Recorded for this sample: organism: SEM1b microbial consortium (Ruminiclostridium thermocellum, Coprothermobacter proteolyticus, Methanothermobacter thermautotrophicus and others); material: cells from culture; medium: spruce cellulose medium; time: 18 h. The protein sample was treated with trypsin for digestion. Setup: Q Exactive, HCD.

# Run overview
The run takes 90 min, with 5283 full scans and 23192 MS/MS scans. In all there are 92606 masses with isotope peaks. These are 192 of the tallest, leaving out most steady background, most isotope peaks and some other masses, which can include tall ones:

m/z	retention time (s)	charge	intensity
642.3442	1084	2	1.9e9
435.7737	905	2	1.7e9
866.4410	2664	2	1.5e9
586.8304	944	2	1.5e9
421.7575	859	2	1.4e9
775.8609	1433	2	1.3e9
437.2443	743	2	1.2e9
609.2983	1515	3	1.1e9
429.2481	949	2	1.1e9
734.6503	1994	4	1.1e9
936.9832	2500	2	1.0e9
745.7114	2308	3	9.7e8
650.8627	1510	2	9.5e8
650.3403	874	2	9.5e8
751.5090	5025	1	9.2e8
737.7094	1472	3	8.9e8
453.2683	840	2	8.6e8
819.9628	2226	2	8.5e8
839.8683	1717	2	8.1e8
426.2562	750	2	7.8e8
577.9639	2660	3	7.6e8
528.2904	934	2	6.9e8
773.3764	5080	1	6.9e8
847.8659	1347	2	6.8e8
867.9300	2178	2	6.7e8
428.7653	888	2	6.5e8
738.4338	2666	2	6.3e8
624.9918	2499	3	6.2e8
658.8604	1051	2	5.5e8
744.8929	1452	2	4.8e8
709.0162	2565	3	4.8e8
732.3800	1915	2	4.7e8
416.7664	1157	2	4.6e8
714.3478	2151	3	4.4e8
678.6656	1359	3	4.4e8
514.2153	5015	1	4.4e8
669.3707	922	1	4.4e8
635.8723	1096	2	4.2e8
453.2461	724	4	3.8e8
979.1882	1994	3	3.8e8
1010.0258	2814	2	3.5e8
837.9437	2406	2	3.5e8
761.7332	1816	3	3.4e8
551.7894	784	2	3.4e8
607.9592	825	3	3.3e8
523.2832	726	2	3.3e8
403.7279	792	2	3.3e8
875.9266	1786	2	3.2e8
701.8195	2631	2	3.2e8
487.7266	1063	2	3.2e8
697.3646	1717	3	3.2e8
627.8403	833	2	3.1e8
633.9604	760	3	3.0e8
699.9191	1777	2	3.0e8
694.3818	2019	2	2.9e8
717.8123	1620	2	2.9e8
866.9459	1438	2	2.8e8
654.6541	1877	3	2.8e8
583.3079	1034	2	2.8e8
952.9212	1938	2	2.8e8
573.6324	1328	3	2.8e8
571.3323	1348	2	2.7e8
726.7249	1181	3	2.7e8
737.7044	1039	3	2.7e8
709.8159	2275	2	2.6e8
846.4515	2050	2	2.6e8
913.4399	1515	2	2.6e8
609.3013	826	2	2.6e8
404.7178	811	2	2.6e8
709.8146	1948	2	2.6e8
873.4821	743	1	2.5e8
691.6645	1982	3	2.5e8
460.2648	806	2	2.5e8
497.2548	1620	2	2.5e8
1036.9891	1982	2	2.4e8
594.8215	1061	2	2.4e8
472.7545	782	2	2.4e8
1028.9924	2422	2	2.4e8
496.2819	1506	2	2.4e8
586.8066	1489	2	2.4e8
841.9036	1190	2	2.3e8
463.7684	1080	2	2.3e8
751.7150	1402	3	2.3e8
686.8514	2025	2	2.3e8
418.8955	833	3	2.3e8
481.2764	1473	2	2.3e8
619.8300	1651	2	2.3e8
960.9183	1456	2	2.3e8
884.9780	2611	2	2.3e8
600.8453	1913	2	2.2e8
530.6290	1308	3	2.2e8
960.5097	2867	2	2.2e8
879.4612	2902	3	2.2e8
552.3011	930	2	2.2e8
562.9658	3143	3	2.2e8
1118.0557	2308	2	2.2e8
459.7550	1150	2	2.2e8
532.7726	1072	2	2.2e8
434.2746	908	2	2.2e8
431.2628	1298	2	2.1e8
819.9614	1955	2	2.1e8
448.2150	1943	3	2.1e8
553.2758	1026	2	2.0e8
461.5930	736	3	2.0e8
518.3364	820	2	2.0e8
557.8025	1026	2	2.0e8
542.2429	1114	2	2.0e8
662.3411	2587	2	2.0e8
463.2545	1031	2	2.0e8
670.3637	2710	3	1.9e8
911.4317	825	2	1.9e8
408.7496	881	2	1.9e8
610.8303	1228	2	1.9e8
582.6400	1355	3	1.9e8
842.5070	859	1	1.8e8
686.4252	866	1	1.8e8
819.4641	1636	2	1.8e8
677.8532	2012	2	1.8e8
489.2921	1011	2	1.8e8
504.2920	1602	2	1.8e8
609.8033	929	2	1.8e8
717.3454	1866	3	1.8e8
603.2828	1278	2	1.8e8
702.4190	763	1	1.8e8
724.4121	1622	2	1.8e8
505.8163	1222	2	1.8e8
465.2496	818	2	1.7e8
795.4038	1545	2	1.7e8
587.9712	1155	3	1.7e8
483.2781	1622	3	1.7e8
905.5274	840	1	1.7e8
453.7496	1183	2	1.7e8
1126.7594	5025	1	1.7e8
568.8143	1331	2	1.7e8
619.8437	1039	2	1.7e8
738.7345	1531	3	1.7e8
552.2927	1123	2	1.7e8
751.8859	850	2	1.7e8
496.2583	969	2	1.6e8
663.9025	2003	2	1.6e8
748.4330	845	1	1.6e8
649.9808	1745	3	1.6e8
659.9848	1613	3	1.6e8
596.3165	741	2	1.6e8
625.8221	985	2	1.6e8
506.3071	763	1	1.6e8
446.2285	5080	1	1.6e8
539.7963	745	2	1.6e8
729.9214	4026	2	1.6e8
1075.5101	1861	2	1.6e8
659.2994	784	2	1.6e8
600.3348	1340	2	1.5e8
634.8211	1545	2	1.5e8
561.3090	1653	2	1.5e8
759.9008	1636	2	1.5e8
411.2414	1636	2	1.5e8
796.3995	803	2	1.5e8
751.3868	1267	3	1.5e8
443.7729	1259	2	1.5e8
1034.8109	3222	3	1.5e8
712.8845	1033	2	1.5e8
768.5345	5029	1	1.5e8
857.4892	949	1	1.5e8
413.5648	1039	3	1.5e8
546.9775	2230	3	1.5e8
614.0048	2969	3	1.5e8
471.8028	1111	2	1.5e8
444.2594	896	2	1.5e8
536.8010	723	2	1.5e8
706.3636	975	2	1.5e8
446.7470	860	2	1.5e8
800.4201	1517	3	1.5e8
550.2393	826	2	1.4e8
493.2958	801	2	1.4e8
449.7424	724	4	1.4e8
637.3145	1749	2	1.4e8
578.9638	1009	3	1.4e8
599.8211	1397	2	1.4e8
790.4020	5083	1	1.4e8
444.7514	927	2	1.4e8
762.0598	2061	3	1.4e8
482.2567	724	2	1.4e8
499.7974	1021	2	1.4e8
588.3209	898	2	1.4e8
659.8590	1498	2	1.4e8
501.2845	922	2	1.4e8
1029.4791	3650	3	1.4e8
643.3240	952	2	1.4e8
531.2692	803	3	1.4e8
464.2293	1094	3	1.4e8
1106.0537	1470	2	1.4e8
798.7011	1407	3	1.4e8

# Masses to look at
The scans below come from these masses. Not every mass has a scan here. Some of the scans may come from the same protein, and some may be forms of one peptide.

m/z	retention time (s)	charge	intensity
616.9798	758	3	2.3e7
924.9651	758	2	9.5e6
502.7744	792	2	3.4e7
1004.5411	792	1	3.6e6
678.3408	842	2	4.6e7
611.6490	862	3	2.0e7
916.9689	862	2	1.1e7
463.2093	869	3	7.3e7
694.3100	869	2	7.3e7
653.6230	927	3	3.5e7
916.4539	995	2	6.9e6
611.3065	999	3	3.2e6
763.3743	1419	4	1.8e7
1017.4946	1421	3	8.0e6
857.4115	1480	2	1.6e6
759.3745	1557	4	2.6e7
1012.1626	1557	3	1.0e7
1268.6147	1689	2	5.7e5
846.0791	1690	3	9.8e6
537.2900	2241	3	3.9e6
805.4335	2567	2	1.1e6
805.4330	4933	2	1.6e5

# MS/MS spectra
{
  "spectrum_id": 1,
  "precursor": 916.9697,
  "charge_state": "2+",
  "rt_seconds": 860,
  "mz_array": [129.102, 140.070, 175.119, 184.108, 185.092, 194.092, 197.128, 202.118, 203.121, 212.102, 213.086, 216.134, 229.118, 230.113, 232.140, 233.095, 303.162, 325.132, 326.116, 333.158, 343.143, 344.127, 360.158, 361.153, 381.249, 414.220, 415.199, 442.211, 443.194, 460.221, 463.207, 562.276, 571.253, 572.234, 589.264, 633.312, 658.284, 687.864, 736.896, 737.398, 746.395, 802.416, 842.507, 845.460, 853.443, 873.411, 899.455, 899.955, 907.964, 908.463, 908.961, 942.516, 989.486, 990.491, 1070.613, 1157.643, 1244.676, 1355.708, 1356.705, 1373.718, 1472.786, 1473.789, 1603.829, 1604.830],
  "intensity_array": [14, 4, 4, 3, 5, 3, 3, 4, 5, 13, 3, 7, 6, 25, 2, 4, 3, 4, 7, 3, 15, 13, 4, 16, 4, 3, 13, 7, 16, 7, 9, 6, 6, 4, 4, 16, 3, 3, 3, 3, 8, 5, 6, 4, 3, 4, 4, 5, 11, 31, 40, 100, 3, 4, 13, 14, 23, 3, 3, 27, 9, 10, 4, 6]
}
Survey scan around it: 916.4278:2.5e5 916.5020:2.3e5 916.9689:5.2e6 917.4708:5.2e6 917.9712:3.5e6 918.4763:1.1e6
Peptide candidates:
1) QTMVESSKPVIAVC(cam)AGR | 0.99
Fragment annotation:
y1	175.119
PV internal	197.128
a2	202.118
b2-H2O	212.102
b2-NH3	213.086
SK internal	216.134
VE internal	229.118
b2	230.113
y2	232.140
TM internal	233.095
a3	333.158
b3-H2O	343.143
b3-NH3	344.127
MVE internal	360.158
b3	361.153
PVIA internal	381.249
b4-H2O	442.211
b4-NH3	443.194
b4	460.221
y4	463.207
y5	562.276
b5-H2O	571.253
b5-NH3	572.234
b5	589.264
y6	633.312
b6-H2O	658.284
y14++	736.896
y14++ M+1	737.398
y7	746.395
y15++	802.416
y8	845.460
b8-H2O	873.411
precursor-H2O++	907.964
precursor-NH3++	908.463
precursor-NH3++ M+1	908.961
y9	942.516
y10	1070.613
y11	1157.643
y12	1244.676
y13-H2O	1355.708
y13-H2O M+1	1356.705
y13	1373.718
y14	1472.786
y14 M+1	1473.789
y15	1603.829
y15 M+1	1604.830

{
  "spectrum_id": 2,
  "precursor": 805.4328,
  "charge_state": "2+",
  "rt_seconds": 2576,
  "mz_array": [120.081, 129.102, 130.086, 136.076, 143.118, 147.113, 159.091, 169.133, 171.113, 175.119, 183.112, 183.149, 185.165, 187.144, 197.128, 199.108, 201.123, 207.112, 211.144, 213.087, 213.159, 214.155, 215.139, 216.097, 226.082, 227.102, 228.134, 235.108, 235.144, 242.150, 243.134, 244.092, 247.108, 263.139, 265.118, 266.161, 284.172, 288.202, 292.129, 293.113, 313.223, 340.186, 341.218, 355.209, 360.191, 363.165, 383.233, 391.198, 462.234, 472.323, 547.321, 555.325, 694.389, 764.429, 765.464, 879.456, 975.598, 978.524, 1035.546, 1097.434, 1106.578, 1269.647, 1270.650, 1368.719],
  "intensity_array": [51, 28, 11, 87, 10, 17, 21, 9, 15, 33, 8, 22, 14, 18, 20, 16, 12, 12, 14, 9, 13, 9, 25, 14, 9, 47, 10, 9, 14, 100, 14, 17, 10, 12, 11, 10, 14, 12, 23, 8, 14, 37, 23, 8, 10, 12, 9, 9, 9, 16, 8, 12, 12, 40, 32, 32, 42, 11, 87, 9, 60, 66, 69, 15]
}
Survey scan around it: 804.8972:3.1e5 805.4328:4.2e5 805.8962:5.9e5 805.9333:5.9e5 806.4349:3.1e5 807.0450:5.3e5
Peptide candidates:
1) GAIVYAGVDYEAILR | 0.99
Fragment annotation:
Y immonium	136.076
y1	175.119
IV-CO internal	185.165
YA-CO internal	207.112
IV internal	213.159
a3	214.155
AGV internal	228.134
YA internal	235.108
VY-CO internal	235.144
b3	242.150
VY internal	263.139
YE-CO internal	265.118
y2	288.202
YAG internal	292.129
YE internal	293.113
a4	313.223
b4	341.218
VYAG internal	391.198
y4	472.323
y6	764.429
y7	879.456
y8	978.524
y9	1035.546
y10	1106.578
y11	1269.647
y11 M+1	1270.650
y12	1368.719

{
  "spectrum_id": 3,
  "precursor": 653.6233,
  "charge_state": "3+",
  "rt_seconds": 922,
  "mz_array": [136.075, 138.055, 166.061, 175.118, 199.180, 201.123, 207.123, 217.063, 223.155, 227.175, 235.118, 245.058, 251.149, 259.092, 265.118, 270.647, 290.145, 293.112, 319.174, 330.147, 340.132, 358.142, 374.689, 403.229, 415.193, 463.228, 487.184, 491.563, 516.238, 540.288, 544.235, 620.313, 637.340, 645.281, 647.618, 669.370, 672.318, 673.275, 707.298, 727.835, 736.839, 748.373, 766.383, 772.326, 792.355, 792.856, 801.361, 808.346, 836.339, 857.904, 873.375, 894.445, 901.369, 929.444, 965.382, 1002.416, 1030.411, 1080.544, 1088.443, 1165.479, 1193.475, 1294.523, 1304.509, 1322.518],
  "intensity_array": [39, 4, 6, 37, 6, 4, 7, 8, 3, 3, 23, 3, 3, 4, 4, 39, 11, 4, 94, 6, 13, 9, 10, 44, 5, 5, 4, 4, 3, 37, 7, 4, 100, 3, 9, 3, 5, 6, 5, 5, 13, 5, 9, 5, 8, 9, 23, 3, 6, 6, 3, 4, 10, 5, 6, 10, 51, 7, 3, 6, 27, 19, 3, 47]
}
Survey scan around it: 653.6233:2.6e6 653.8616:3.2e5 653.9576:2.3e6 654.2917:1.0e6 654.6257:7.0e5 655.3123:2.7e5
Peptide candidates:
1) C(pyrocam)TIEEREEYEPHIDR | 0.75
Fragment annotation:
Y immonium	136.075
y1	175.118
PH-CO internal	207.123
a2	217.063
HI-CO internal	223.155
PH internal	235.118
b2	245.058
HI internal	251.149
EE internal	259.092
EY-CO internal	265.118
y4++	270.647
y2	290.145
EY internal	293.112
y5++	319.174
a3	330.147
b3-H2O	340.132
b3	358.142
y6-H2O++	374.689
y3	403.229
EER internal	415.193
PHID internal	463.228
b4	487.184
y4	540.288
EERE internal	544.235
y5-NH3	620.313
y5	637.340
precursor-H2O+++	647.618
y10++	672.318
y11-H2O++	727.835
y11++	736.839
y6-H2O	748.373
y6	766.383
b6	772.326
y12-H2O++	792.355
y12-H2O++ M+1	792.856
y12++	801.361
y13++	857.904
a7	873.375
b7	901.369
y7	929.444
a8	1002.416
b8	1030.411
a9	1165.479
b9	1193.475
a10	1294.523
b10-H2O	1304.509
b10	1322.518

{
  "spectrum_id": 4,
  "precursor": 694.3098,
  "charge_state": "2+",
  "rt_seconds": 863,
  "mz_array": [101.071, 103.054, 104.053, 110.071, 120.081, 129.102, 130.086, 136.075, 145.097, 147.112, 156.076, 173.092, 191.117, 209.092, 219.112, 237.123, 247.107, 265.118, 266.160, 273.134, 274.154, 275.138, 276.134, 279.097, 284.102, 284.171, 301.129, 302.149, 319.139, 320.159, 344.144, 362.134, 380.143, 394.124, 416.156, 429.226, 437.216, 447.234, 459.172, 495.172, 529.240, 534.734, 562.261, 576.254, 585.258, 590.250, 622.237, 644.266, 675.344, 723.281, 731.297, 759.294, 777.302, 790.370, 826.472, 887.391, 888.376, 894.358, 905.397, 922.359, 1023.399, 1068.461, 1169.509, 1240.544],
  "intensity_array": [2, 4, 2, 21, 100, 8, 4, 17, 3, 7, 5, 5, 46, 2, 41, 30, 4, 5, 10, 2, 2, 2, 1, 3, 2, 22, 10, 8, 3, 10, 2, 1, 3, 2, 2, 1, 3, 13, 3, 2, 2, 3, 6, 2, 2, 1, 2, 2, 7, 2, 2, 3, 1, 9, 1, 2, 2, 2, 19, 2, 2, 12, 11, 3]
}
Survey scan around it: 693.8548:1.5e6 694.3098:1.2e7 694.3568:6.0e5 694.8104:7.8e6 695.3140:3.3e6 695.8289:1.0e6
Peptide candidates:
1) FATYDDLDYHK | 0.99
Fragment annotation:
H immonium	110.071
F immonium	120.081
y1-H2O	129.102
y1-NH3	130.086
Y immonium	136.075
AT-CO internal	145.097
y1	147.112
AT internal	173.092
a2	191.117
b2	219.112
TY-CO internal	237.123
TY-H2O internal	247.107
TY internal	265.118
y2-H2O	266.160
YH-CO internal	273.134
YD internal	279.097
y2	284.171
YH internal	301.129
b3-H2O	302.149
b3	320.159
DDL internal	344.144
TYD-H2O internal	362.134
TYD internal	380.143
YDD internal	394.124
DYH internal	416.156
y3-H2O	429.226
y3	447.234
DDLD internal	459.172
TYDD internal	495.172
LDYH internal	529.240
y8++	534.734
y4	562.261
y9-H2O++	576.254
y9++	585.258
y5	675.344
y6	790.370
y7-H2O	887.391
y7-NH3	888.376
y7	905.397
y8	1068.461
y9	1169.509
y10	1240.544

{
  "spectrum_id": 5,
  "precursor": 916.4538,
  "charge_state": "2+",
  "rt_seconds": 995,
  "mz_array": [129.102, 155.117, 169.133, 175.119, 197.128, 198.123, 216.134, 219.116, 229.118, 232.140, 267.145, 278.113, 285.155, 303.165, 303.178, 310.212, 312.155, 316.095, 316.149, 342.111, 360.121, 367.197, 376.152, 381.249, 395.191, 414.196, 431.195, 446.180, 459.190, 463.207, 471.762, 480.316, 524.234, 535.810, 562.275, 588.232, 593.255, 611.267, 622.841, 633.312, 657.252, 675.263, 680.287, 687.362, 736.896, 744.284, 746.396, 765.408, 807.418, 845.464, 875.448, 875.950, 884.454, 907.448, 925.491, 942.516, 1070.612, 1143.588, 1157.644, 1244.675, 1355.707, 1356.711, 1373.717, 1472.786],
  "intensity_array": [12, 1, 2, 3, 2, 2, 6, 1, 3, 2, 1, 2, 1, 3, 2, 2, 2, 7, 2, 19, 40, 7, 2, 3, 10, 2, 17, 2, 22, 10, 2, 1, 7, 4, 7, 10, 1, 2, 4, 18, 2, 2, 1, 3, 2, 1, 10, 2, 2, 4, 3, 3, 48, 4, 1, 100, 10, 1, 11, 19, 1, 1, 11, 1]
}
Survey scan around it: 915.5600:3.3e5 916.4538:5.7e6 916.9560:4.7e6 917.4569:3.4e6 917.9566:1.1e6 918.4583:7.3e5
Against scan 1, this peptide measures about 1.03 Da lighter. Shared peaks include that scan's y8, y9, y10, y11, y12, y13, y14 and y14++. Shifted by that mass: that scan's b3 to 360.121, b4 to 459.190, b5 to 588.232.
Peptide candidates:
1) (pyro)-QTM(ox)VESSKPVIAVC(cam)AGR | 0.99
Fragment annotation:
PV-CO internal	169.133
y1	175.119
PV internal	197.128
SK-H2O internal	198.123
SK internal	216.134
VE internal	229.118
y2	232.140
SSK-H2O internal	285.155
SSK internal	303.165
y3	303.178
PVI internal	310.212
VES internal	316.149
b3-H2O	342.111
b3	360.121
M(ox)VE internal	376.152
PVIA internal	381.249
b4-CH4SO	395.191
a4	431.195
y4-NH3	446.180
b4	459.190
y4	463.207
y9++	471.762
PVIAV internal	480.316
b5-CH4SO	524.234
y10++	535.810
y5	562.275
b5	588.232
b6-CH4SO	611.267
y12++	622.841
y6	633.312
b6-H2O	657.252
b6	675.263
y13++	687.362
y14++	736.896
b7-H2O	744.284
y7	746.396
y8	845.464
precursor-CH4SO++	884.454
precursor-H2O++	907.448
y9-NH3	925.491
y9	942.516
y10	1070.612
y11	1157.644
y12	1244.675
y13-H2O	1355.707
y13-H2O M+1	1356.711
y13	1373.717
y14	1472.786

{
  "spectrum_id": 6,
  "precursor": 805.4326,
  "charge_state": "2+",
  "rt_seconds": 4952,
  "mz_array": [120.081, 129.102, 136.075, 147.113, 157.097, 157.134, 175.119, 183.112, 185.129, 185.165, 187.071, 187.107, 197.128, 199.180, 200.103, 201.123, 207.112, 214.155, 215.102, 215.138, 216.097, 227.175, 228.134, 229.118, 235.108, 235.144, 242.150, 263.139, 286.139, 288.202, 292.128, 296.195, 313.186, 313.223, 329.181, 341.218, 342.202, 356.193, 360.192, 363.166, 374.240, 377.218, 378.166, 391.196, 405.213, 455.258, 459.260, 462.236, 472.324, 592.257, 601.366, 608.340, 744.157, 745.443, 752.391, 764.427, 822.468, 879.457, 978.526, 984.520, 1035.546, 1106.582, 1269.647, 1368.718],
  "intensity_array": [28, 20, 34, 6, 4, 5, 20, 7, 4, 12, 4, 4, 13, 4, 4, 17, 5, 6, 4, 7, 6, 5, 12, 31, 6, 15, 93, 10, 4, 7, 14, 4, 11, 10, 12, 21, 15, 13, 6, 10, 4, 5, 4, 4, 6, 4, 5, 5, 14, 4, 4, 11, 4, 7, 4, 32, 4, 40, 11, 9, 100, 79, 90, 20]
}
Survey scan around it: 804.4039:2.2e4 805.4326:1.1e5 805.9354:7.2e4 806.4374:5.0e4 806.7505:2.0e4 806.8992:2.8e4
The same precursor as scan 2, but 40 min later. Recurring here: that scan's y4, y6, y7, y8, y9, y10, y11 and y12.
Peptide candidates:
1) GAIVYAGVDYEAILR | 0.99
Fragment annotation:
GV-CO internal	129.102
Y immonium	136.075
GV internal	157.097
AI-CO internal	157.134
y1	175.119
AI internal	185.129
VD-CO internal	187.107
IL-CO internal	199.180
YA-CO internal	207.112
a3	214.155
VD internal	215.102
IL internal	227.175
AGV internal	228.134
YA internal	235.108
VY-CO internal	235.144
b3	242.150
VY internal	263.139
y2	288.202
YAG internal	292.128
a4	313.223
b4	341.218
VDY internal	378.166
VYAG internal	391.196
y4	472.324
y5	601.366
y6	764.427
y7	879.457
y8	978.526
y9	1035.546
y10	1106.582
y11	1269.647
y12	1368.718

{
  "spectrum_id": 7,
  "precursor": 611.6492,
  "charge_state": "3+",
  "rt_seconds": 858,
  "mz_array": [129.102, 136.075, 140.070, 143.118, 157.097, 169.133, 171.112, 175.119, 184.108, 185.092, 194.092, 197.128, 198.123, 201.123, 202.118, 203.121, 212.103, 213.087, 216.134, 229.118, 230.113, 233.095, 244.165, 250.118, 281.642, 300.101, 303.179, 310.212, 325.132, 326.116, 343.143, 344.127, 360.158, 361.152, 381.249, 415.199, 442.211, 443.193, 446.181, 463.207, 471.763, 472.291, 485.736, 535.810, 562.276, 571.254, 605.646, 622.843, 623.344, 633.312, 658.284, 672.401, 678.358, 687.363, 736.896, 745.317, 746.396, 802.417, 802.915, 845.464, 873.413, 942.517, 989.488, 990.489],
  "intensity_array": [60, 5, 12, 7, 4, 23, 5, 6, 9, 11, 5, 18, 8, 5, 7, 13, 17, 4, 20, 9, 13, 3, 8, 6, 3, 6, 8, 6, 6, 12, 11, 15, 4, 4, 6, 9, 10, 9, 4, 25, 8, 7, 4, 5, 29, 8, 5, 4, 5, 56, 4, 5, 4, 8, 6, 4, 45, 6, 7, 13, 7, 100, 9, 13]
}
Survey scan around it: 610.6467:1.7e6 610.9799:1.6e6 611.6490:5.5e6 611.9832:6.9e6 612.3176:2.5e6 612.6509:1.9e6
Same neutral mass as scan 1, at another charge and at about the same time. Shared peaks include scan 1's y4, y5, y6, y7, y8, y9, y14++ and y15++.
Peptide candidates:
1) QTMVESSKPVIAVC(cam)AGR | 0.99
Fragment annotation:
AV-CO internal	143.118
PV-CO internal	169.133
AV internal	171.112
y1	175.119
PV internal	197.128
SK-H2O internal	198.123
VE-CO internal	201.123
a2	202.118
b2-H2O	212.103
b2-NH3	213.087
SK internal	216.134
VE internal	229.118
b2	230.113
TM internal	233.095
y5++	281.642
y3	303.179
PVI internal	310.212
b3-H2O	343.143
b3-NH3	344.127
MVE internal	360.158
b3	361.152
PVIA internal	381.249
b4-H2O	442.211
b4-NH3	443.193
y4-NH3	446.181
y4	463.207
y9++	471.763
b9-H2O++	485.736
y10++	535.810
y5	562.276
b5-H2O	571.254
precursor-H2O+++	605.646
y12++	622.843
y12++ M+1	623.344
y6	633.312
b6-H2O	658.284
y13-H2O++	678.358
y13++	687.363
y14++	736.896
b7-H2O	745.317
y7	746.396
y15++	802.417
y15++ M+1	802.915
y8	845.464
b8-H2O	873.413
y9	942.517

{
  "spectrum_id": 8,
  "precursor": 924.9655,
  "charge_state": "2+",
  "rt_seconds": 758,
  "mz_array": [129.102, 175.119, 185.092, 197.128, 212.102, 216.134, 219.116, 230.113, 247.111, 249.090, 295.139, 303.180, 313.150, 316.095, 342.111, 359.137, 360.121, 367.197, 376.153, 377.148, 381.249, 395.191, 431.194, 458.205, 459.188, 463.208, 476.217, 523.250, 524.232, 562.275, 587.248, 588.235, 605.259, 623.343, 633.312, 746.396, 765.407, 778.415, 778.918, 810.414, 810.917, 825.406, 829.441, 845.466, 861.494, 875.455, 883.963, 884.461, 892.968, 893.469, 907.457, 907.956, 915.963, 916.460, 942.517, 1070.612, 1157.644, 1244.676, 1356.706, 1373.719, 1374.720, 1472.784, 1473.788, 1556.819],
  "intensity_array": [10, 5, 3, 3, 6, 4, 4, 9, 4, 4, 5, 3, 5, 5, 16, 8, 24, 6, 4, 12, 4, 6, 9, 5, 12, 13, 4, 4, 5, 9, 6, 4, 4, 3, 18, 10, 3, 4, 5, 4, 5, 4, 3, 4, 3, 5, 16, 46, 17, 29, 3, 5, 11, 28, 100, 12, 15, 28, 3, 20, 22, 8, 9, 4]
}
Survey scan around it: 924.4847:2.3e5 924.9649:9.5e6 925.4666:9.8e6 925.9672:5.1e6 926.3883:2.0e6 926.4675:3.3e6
Relative to scan 7, the neutral mass is about 15.99 Da heavier. Shared peaks include that scan's y1, y3, y4, y5, y6, y7, y8 and y9. Shifted by that mass, divided by the ion's charge: scan 7's b3 to 377.148, y15++ to 810.414.
Peptide candidates:
1) QTM(ox)VESSKPVIAVC(cam)AGR | 0.99
Fragment annotation:
y1	175.119
PV internal	197.128
b2-H2O	212.102
SK internal	216.134
M(ox)V-CO internal	219.116
b2	230.113
M(ox)V internal	247.111
TM(ox) internal	249.090
y3	303.180
b3-CH4SO	313.150
b3-H2O	359.137
b3-NH3	360.121
M(ox)VE internal	376.153
b3	377.148
PVIA internal	381.249
b4-H2O	458.205
b4-NH3	459.188
y4	463.208
b4	476.217
y5	562.275
b5-H2O	587.248
b5-NH3	588.235
b5	605.259
y6	633.312
y7	746.396
y15-CH4SO++	778.415
y15-CH4SO++ M+1	778.918
y15++	810.414
y15++ M+1	810.917
y8	845.466
precursor-CH4SO++	892.968
precursor-CH4SO++ M+1	893.469
precursor-H2O++	915.963
precursor-NH3++	916.460
y9	942.517
y10	1070.612
y11	1157.644
y12	1244.676
y13	1373.719
y13 M+1	1374.720
y14	1472.784
y14 M+1	1473.788

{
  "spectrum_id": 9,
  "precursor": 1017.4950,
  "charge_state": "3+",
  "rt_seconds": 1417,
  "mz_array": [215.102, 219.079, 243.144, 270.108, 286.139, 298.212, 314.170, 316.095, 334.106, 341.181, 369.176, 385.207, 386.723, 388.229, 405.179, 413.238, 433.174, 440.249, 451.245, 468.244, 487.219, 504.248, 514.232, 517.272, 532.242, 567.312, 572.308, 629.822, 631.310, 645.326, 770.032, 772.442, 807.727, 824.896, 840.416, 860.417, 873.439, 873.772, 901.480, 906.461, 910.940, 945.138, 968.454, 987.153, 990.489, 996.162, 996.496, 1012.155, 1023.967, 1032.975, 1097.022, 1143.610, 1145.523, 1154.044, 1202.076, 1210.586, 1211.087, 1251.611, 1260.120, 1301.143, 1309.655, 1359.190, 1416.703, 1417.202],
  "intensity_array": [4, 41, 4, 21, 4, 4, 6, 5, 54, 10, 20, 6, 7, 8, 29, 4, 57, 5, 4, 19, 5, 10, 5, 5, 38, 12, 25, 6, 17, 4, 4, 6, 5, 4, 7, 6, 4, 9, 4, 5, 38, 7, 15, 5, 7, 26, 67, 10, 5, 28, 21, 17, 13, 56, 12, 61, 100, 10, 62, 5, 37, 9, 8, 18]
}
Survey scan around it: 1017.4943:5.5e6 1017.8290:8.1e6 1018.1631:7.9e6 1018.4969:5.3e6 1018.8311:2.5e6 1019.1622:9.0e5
Peptide candidates:
1) M(ox)ADVVVINKEDTANFEDIEEVRENVR | 0.99
Fragment annotation:
DV internal	215.102
b2	219.079
NK internal	243.144
b3-CH4SO	270.108
ADV internal	286.139
VVV internal	298.212
DVV internal	314.170
b3-H2O	316.095
b3	334.106
b4-CH4SO	369.176
ADVV internal	385.207
y6++	386.723
y3	388.229
a4	405.179
DVVV internal	413.238
b4	433.174
y7++	451.245
b5-CH4SO	468.244
a5	504.248
b5-H2O	514.232
y4	517.272
b5	532.242
b6-CH4SO	567.312
y9++	572.308
y10++	629.822
b6	631.310
y6	772.442
y13++	824.896
y14++	860.417
y7	901.480
y23+++	906.461
y15++	910.940
y16++	968.454
precursor-CH4SO+++	996.162
precursor-CH4SO+++ M+1	996.496
y17-H2O++	1023.967
y17++	1032.975
y18++	1097.022
y9	1143.610
y19-NH3++	1145.523
y19++	1154.044
y20-NH3++	1202.076
y20++	1210.586
y20++ M+1	1211.087
y21-NH3++	1251.611
y21++	1260.120
y22-NH3++	1301.143
y22++	1309.655
y23++	1359.190
y24++	1416.703
y24++ M+1	1417.202

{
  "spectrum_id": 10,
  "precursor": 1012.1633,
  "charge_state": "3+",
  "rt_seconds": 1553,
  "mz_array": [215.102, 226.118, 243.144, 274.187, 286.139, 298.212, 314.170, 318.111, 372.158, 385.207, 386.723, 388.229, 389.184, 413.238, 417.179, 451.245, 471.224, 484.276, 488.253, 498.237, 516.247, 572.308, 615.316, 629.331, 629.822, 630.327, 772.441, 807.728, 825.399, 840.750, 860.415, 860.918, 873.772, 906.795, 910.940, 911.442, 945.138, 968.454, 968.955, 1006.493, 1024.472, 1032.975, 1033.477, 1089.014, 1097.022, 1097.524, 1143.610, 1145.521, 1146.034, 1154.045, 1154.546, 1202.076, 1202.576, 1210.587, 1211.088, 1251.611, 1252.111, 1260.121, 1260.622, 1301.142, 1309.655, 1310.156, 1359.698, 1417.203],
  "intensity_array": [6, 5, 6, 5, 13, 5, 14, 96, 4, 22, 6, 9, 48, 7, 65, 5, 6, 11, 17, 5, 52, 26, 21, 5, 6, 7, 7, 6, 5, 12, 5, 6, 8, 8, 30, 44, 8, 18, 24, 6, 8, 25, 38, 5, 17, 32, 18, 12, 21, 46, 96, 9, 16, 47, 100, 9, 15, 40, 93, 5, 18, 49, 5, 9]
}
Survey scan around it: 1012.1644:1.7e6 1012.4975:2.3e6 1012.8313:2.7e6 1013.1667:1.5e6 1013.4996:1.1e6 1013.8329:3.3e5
Against scan 9, this peptide measures about 16.00 Da lighter. The peaks in common include that scan's y15++, y16++, y17++, y18++, y19++, y20++, y21++ and y22++. Moved by the same mass: that scan's b3 to 318.111, b4 to 417.179, b5 to 516.247, b6 to 615.316.
Peptide candidates:
1) MADVVVINKEDTANFEDIEEVRENVR | 0.99
Fragment annotation:
DV internal	215.102
NK internal	243.144
y2	274.187
ADV internal	286.139
VVV internal	298.212
DVV internal	314.170
b3	318.111
ADVV internal	385.207
y6++	386.723
y3	388.229
a4	389.184
DVVV internal	413.238
b4	417.179
y7++	451.245
a5	488.253
b5-H2O	498.237
b5	516.247
y9++	572.308
b6	615.316
y10++	629.822
y10++ M+1	630.327
y6	772.441
y14++	860.415
y14++ M+1	860.918
y15++	910.940
y15++ M+1	911.442
y16++	968.454
y16++ M+1	968.955
precursor-NH3+++	1006.493
y17++	1032.975
y17++ M+1	1033.477
y18++	1097.022
y18++ M+1	1097.524
y9	1143.610
y19-NH3++	1145.521
y19++	1154.045
y19++ M+1	1154.546
y20-NH3++	1202.076
y20-NH3++ M+1	1202.576
y20++	1210.587
y20++ M+1	1211.088
y21-NH3++	1251.611
y21-NH3++ M+1	1252.111
y21++	1260.121
y21++ M+1	1260.622
y22-NH3++	1301.142
y22++	1309.655
y22++ M+1	1310.156

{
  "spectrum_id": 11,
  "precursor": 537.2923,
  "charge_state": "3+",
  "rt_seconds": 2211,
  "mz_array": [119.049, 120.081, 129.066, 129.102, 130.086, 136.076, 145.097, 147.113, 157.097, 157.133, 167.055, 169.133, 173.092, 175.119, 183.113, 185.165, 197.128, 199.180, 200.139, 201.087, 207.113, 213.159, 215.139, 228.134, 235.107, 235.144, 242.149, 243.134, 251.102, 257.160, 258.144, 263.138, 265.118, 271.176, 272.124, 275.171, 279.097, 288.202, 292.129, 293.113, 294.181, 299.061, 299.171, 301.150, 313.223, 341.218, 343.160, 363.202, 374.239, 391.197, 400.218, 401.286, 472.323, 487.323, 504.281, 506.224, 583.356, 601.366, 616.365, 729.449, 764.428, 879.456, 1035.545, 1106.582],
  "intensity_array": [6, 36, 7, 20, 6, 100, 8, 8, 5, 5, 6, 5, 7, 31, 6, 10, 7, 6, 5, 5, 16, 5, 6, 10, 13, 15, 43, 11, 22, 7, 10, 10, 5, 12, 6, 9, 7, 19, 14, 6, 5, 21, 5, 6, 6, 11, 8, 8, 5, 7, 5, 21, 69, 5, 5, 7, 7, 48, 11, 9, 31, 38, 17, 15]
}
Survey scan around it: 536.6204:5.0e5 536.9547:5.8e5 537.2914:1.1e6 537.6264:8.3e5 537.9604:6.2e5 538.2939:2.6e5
Same neutral mass as scan 2, at another charge, but 6 min earlier. Shared peaks include scan 2's b4, y1, y2, y4, y6, y7, y9 and y10.
Peptide candidates:
1) GAIVYAGVDYEAILR | 0.99
Fragment annotation:
b2	129.066
GV-CO internal	129.102
Y immonium	136.076
GV internal	157.097
EA-CO internal	173.092
y1	175.119
IV-CO internal	185.165
EA internal	201.087
YA-CO internal	207.113
IV internal	213.159
AGV internal	228.134
YA internal	235.107
VY-CO internal	235.144
b3	242.149
DY-CO internal	251.102
VY internal	263.138
YE-CO internal	265.118
y2-NH3	271.176
GVD internal	272.124
DY internal	279.097
y2	288.202
YAG internal	292.129
YE internal	293.113
a4	313.223
b4	341.218
AGVD internal	343.160
VYAG internal	391.197
y3	401.286
y4	472.323
b5	504.281
y5-H2O	583.356
y5	601.366
y6	764.428
y7	879.456
y9	1035.545
y10	1106.582

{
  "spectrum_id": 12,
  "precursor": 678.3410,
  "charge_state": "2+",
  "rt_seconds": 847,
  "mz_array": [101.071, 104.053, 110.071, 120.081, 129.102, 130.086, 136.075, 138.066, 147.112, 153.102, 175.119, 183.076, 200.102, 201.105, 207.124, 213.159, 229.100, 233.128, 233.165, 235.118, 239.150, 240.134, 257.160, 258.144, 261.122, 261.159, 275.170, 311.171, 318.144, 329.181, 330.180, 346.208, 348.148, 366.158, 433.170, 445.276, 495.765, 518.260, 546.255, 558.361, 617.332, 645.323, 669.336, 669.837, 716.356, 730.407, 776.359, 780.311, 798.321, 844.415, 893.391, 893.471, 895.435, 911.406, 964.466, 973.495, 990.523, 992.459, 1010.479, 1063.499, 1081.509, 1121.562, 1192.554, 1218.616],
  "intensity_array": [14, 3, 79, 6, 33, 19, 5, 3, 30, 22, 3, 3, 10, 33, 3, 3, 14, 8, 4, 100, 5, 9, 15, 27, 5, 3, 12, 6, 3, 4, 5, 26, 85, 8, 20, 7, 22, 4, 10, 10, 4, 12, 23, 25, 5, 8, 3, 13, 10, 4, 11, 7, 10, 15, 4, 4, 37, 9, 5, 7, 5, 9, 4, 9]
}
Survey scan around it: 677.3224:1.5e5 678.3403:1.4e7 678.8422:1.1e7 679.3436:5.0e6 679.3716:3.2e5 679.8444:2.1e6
Peptide candidates:
1) HPMPYGDLVAQK | 0.99
Fragment annotation:
Q immonium	101.071
M immonium	104.053
H immonium	110.071
y1-H2O	129.102
y1-NH3	130.086
Y immonium	136.075
y1	147.112
AQ internal	200.102
PM-CO internal	201.105
a2	207.124
LV internal	213.159
PM internal	229.100
PY-CO internal	233.128
b2	235.118
y2-H2O	257.160
y2-NH3	258.144
PY internal	261.122
y2	275.170
PYG internal	318.144
y3-NH3	329.181
y3	346.208
b3-H2O	348.148
b3	366.158
PYGD internal	433.170
y4	445.276
y9++	495.765
PYGDL internal	546.255
y5	558.361
PYGDLV internal	645.323
precursor-H2O++	669.336
precursor-H2O++ M+1	669.837
y7	730.407
b7-H2O	780.311
b7	798.321
b8-H2O	893.391
y8	893.471
b8	911.406
y9-NH3	973.495
y9	990.523
b9-H2O	992.459
b9	1010.479
b10-H2O	1063.499
b10	1081.509
y10	1121.562
y11	1218.616

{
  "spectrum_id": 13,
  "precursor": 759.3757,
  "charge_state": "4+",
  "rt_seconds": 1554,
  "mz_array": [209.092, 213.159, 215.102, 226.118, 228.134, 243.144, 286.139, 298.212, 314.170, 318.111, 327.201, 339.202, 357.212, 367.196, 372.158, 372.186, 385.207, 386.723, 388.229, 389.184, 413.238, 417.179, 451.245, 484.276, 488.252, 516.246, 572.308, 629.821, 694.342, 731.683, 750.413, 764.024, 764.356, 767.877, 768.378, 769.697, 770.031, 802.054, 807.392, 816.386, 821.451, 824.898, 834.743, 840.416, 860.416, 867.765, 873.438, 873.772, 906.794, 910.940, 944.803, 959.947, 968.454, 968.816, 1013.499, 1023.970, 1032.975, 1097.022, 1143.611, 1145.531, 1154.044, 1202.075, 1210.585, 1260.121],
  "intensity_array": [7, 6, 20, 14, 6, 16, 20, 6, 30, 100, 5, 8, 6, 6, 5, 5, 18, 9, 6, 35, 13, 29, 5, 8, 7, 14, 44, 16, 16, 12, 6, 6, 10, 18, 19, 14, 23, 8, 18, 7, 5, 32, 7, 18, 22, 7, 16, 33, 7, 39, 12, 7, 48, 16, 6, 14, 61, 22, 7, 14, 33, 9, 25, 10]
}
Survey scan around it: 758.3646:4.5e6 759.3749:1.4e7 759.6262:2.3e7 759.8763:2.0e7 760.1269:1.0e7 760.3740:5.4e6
Same neutral mass as scan 10, in a different charge state and at about the same time. The peaks in common include that scan's y14++, y15++, y16++, y17++, y18++, y19++, y20++ and y21++.
Peptide candidates:
1) MADVVVINKEDTANFEDIEEVRENVR | 0.99
Fragment annotation:
VI internal	213.159
DV internal	215.102
IN internal	228.134
NK internal	243.144
ADV internal	286.139
VVV internal	298.212
DVV internal	314.170
b3	318.111
VIN internal	327.201
NKE internal	372.186
ADVV internal	385.207
y6++	386.723
y3	388.229
a4	389.184
DVVV internal	413.238
b4	417.179
y7++	451.245
a5	488.252
b5	516.246
y9++	572.308
y10++	629.821
y11++	694.342
y18+++	731.683
y12++	767.877
y12++ M+1	768.378
y19+++	769.697
y19+++ M+1	770.031
y20+++	807.392
y13-NH3++	816.386
y13++	824.898
y21+++	840.416
y14++	860.416
y22+++	873.438
y22+++ M+1	873.772
y15++	910.940
y24+++	944.803
y16-NH3++	959.947
y16++	968.454
y8-NH3	1013.499
y17-H2O++	1023.970
y17++	1032.975
y18++	1097.022
y9	1143.611
y19-NH3++	1145.531
y19++	1154.044
y20-NH3++	1202.075
y20++	1210.585
y21++	1260.121

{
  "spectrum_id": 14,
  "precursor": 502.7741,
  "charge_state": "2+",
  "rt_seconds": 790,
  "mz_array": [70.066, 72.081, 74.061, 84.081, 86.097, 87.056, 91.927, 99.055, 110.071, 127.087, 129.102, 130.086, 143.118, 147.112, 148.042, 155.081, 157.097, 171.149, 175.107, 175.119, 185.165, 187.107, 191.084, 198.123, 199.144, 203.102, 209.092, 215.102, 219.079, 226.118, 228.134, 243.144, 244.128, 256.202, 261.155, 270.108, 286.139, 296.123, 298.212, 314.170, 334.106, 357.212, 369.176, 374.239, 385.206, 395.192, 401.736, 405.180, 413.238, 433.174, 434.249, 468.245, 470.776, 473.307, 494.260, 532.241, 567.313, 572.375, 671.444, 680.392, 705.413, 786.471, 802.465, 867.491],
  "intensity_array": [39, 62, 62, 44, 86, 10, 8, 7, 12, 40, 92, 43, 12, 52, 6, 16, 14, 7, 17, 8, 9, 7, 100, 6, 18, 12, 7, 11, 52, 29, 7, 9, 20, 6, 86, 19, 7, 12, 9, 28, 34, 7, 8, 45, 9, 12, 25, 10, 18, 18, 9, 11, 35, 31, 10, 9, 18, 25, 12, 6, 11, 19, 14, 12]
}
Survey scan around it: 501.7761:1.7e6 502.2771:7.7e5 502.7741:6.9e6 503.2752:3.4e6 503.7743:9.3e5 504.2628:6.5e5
Against scan 9, this peptide measures about 2045.93 Da lighter. Shared peaks include that scan's b2, b3, b4 and b5.
Peptide candidates:
1) M(ox)ADVVVINK | 0.99
Fragment annotation:
V immonium	72.081
K-NH3 immonium	84.081
L/I immonium	86.097
N immonium	87.056
y1-H2O	129.102
y1-NH3	130.086
y1	147.112
b2-CH4SO	155.081
VV-CO internal	171.149
DV-CO internal	187.107
a2	191.084
VV internal	199.144
DV internal	215.102
b2	219.079
IN internal	228.134
y2-H2O	243.144
y2-NH3	244.128
y2	261.155
b3-CH4SO	270.108
ADV internal	286.139
VVV internal	298.212
DVV internal	314.170
b3	334.106
y3-NH3	357.212
b4-CH4SO	369.176
y3	374.239
ADVV internal	385.206
a4	405.180
DVVV internal	413.238
b4	433.174
b5-CH4SO	468.245
precursor-CH4SO++	470.776
y4	473.307
precursor-NH3++	494.260
b5	532.241
b6-CH4SO	567.313
y5	572.375
y6	671.444
b7-CH4SO	680.392
y7	786.471

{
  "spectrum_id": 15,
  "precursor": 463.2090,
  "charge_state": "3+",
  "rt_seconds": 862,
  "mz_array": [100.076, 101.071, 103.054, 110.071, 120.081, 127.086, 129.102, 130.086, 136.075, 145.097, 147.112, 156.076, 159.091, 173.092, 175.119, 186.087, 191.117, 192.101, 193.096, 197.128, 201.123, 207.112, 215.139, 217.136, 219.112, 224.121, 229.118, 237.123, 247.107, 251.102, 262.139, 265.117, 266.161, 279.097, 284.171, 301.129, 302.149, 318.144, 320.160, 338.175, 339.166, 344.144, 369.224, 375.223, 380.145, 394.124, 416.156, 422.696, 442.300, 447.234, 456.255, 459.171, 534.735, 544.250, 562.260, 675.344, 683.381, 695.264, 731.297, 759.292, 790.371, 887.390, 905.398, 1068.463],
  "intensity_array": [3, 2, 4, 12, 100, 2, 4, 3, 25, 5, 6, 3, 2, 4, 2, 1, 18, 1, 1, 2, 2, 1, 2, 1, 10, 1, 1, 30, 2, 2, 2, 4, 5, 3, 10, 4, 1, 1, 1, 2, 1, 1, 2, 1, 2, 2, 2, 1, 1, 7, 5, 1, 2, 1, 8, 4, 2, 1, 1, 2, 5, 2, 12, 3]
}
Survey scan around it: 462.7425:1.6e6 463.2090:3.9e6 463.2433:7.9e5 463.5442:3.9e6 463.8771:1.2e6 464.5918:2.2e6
The same neutral mass as scan 4, at another charge and at about the same time. Recurring here: scan 4's y2, y3, y4, y5, y6, y7, y8 and y8++.
Peptide candidates:
1) FATYDDLDYHK | 0.99
Fragment annotation:
H immonium	110.071
F immonium	120.081
y1-H2O	129.102
y1-NH3	130.086
Y immonium	136.075
AT-CO internal	145.097
y1	147.112
AT internal	173.092
a2	191.117
DL-CO internal	201.123
b2	219.112
y3++	224.121
DL internal	229.118
TY-CO internal	237.123
TY-H2O internal	247.107
YD-CO internal	251.102
TY internal	265.117
y2-H2O	266.161
YD internal	279.097
y2	284.171
YH internal	301.129
b3-H2O	302.149
b3	320.160
y5++	338.175
DDL internal	344.144
TYD internal	380.145
YDD internal	394.124
DYH internal	416.156
y3	447.234
DDLD internal	459.171
y8++	534.735
y4-H2O	544.250
y4	562.260
y5	675.344
b6-H2O	695.264
y6	790.371
y7-H2O	887.390
y7	905.398
y8	1068.463

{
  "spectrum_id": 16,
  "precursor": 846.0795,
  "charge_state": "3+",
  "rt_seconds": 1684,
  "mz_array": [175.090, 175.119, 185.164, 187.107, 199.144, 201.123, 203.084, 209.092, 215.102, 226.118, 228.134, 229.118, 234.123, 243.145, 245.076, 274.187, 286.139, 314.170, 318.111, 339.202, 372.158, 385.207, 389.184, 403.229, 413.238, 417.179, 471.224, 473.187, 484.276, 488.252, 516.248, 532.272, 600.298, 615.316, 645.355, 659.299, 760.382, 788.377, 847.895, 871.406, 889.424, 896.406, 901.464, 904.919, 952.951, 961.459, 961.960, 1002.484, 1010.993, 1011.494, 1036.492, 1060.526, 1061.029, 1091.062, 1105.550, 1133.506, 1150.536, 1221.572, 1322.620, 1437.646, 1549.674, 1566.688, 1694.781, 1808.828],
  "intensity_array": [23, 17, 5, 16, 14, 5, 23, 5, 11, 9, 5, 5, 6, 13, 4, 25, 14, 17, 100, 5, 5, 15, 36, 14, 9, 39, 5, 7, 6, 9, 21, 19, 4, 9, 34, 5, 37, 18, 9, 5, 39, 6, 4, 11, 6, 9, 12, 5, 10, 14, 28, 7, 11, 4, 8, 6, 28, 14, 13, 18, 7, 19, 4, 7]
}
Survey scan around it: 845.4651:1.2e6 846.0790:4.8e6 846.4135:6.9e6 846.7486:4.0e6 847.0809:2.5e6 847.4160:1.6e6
Compared with scan 10, the neutral mass is about 498.25 Da lighter. The peaks in common include scan 10's b3, b4, b5, b6 and y2. Shifted by that mass, divided by the ion's charge: scan 10's y9 to 645.355 (y5 here), y18++ to 847.895 (y14++ here), y19++ to 904.919 (y15++ here), y20++ to 961.459 (y16++ here), y21++ to 1010.993 (y17++ here).
Peptide candidates:
1) MADVVVINKEDTANFEDIEEVR | 0.99
Fragment annotation:
a2	175.090
y1	175.119
DV-CO internal	187.107
VV internal	199.144
DI-CO internal	201.123
b2	203.084
DV internal	215.102
IN internal	228.134
DI internal	229.118
NK internal	243.145
ED internal	245.076
y2	274.187
ADV internal	286.139
DVV internal	314.170
b3	318.111
ADVV internal	385.207
a4	389.184
y3	403.229
DVVV internal	413.238
b4	417.179
a5	488.252
b5	516.248
y4	532.272
b6	615.316
y5	645.355
y6	760.382
y14++	847.895
y7-H2O	871.406
y7	889.424
y15-NH3++	896.406
y15++	904.919
y16-NH3++	952.951
y16++	961.459
y16++ M+1	961.960
y17-NH3++	1002.484
y17++	1010.993
y17++ M+1	1011.494
y8	1036.492
y18++	1060.526
y18++ M+1	1061.029
y9-NH3	1133.506
y9	1150.536
y10	1221.572
y11	1322.620
y12	1437.646
y13-NH3	1549.674
y13	1566.688
y14	1694.781
y15	1808.828

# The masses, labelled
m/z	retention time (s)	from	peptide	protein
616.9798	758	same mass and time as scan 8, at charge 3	QTM(ox)VESSKPVIAVC(cam)AGR	CobW/HypB/UreG nucleotide-binding domain-containing protein (B5Y9F3)
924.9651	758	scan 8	QTM(ox)VESSKPVIAVC(cam)AGR	CobW/HypB/UreG nucleotide-binding domain-containing protein (B5Y9F3)
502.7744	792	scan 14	M(ox)ADVVVINK	CobW/HypB/UreG nucleotide-binding domain-containing protein (B5Y9F3)
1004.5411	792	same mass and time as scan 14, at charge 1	M(ox)ADVVVINK	CobW/HypB/UreG nucleotide-binding domain-containing protein (B5Y9F3)
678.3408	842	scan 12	HPMPYGDLVAQK	CobW/HypB/UreG nucleotide-binding domain-containing protein (B5Y9F3)
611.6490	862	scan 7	QTMVESSKPVIAVC(cam)AGR	CobW/HypB/UreG nucleotide-binding domain-containing protein (B5Y9F3)
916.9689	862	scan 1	QTMVESSKPVIAVC(cam)AGR	CobW/HypB/UreG nucleotide-binding domain-containing protein (B5Y9F3)
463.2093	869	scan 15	FATYDDLDYHK	CobW/HypB/UreG nucleotide-binding domain-containing protein (B5Y9F3)
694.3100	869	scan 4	FATYDDLDYHK	CobW/HypB/UreG nucleotide-binding domain-containing protein (B5Y9F3)
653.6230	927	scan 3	C(pyrocam)TIEEREEYEPHIDR (uncertain)	CobW/HypB/UreG nucleotide-binding domain-containing protein (B5Y9F3), if the peptide is right
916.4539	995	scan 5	(pyro)-QTM(ox)VESSKPVIAVC(cam)AGR	CobW/HypB/UreG nucleotide-binding domain-containing protein (B5Y9F3)
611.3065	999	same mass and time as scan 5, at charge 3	(pyro)-QTM(ox)VESSKPVIAVC(cam)AGR	CobW/HypB/UreG nucleotide-binding domain-containing protein (B5Y9F3)
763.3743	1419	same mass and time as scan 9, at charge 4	M(ox)ADVVVINKEDTANFEDIEEVRENVR	CobW/HypB/UreG nucleotide-binding domain-containing protein (B5Y9F3)
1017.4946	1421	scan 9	M(ox)ADVVVINKEDTANFEDIEEVRENVR	CobW/HypB/UreG nucleotide-binding domain-containing protein (B5Y9F3)
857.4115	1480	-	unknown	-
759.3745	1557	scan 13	MADVVVINKEDTANFEDIEEVRENVR	CobW/HypB/UreG nucleotide-binding domain-containing protein (B5Y9F3)
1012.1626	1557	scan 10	MADVVVINKEDTANFEDIEEVRENVR	CobW/HypB/UreG nucleotide-binding domain-containing protein (B5Y9F3)
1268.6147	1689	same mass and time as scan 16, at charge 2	MADVVVINKEDTANFEDIEEVR	CobW/HypB/UreG nucleotide-binding domain-containing protein (B5Y9F3)
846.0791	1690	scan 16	MADVVVINKEDTANFEDIEEVR	CobW/HypB/UreG nucleotide-binding domain-containing protein (B5Y9F3)
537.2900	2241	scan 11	GAIVYAGVDYEAILR	CobW/HypB/UreG nucleotide-binding domain-containing protein (B5Y9F3)
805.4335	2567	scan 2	GAIVYAGVDYEAILR	CobW/HypB/UreG nucleotide-binding domain-containing protein (B5Y9F3)
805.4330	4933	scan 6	GAIVYAGVDYEAILR	CobW/HypB/UreG nucleotide-binding domain-containing protein (B5Y9F3)

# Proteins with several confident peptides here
- Scans 1, 2, 4, 5, 6, 7, 8, 9, 10, 11, 12, 13, 14, 15 and 16: 7 peptides of CobW/HypB/UreG nucleotide-binding domain-containing protein (COPRO5265_1089, B5Y9F3, Coprothermobacter proteolyticus). These scans cover residues 112-128, 156-167, 171-181, 197-211 and 261-286 of its 438 residues. Scan 3 may belong here too.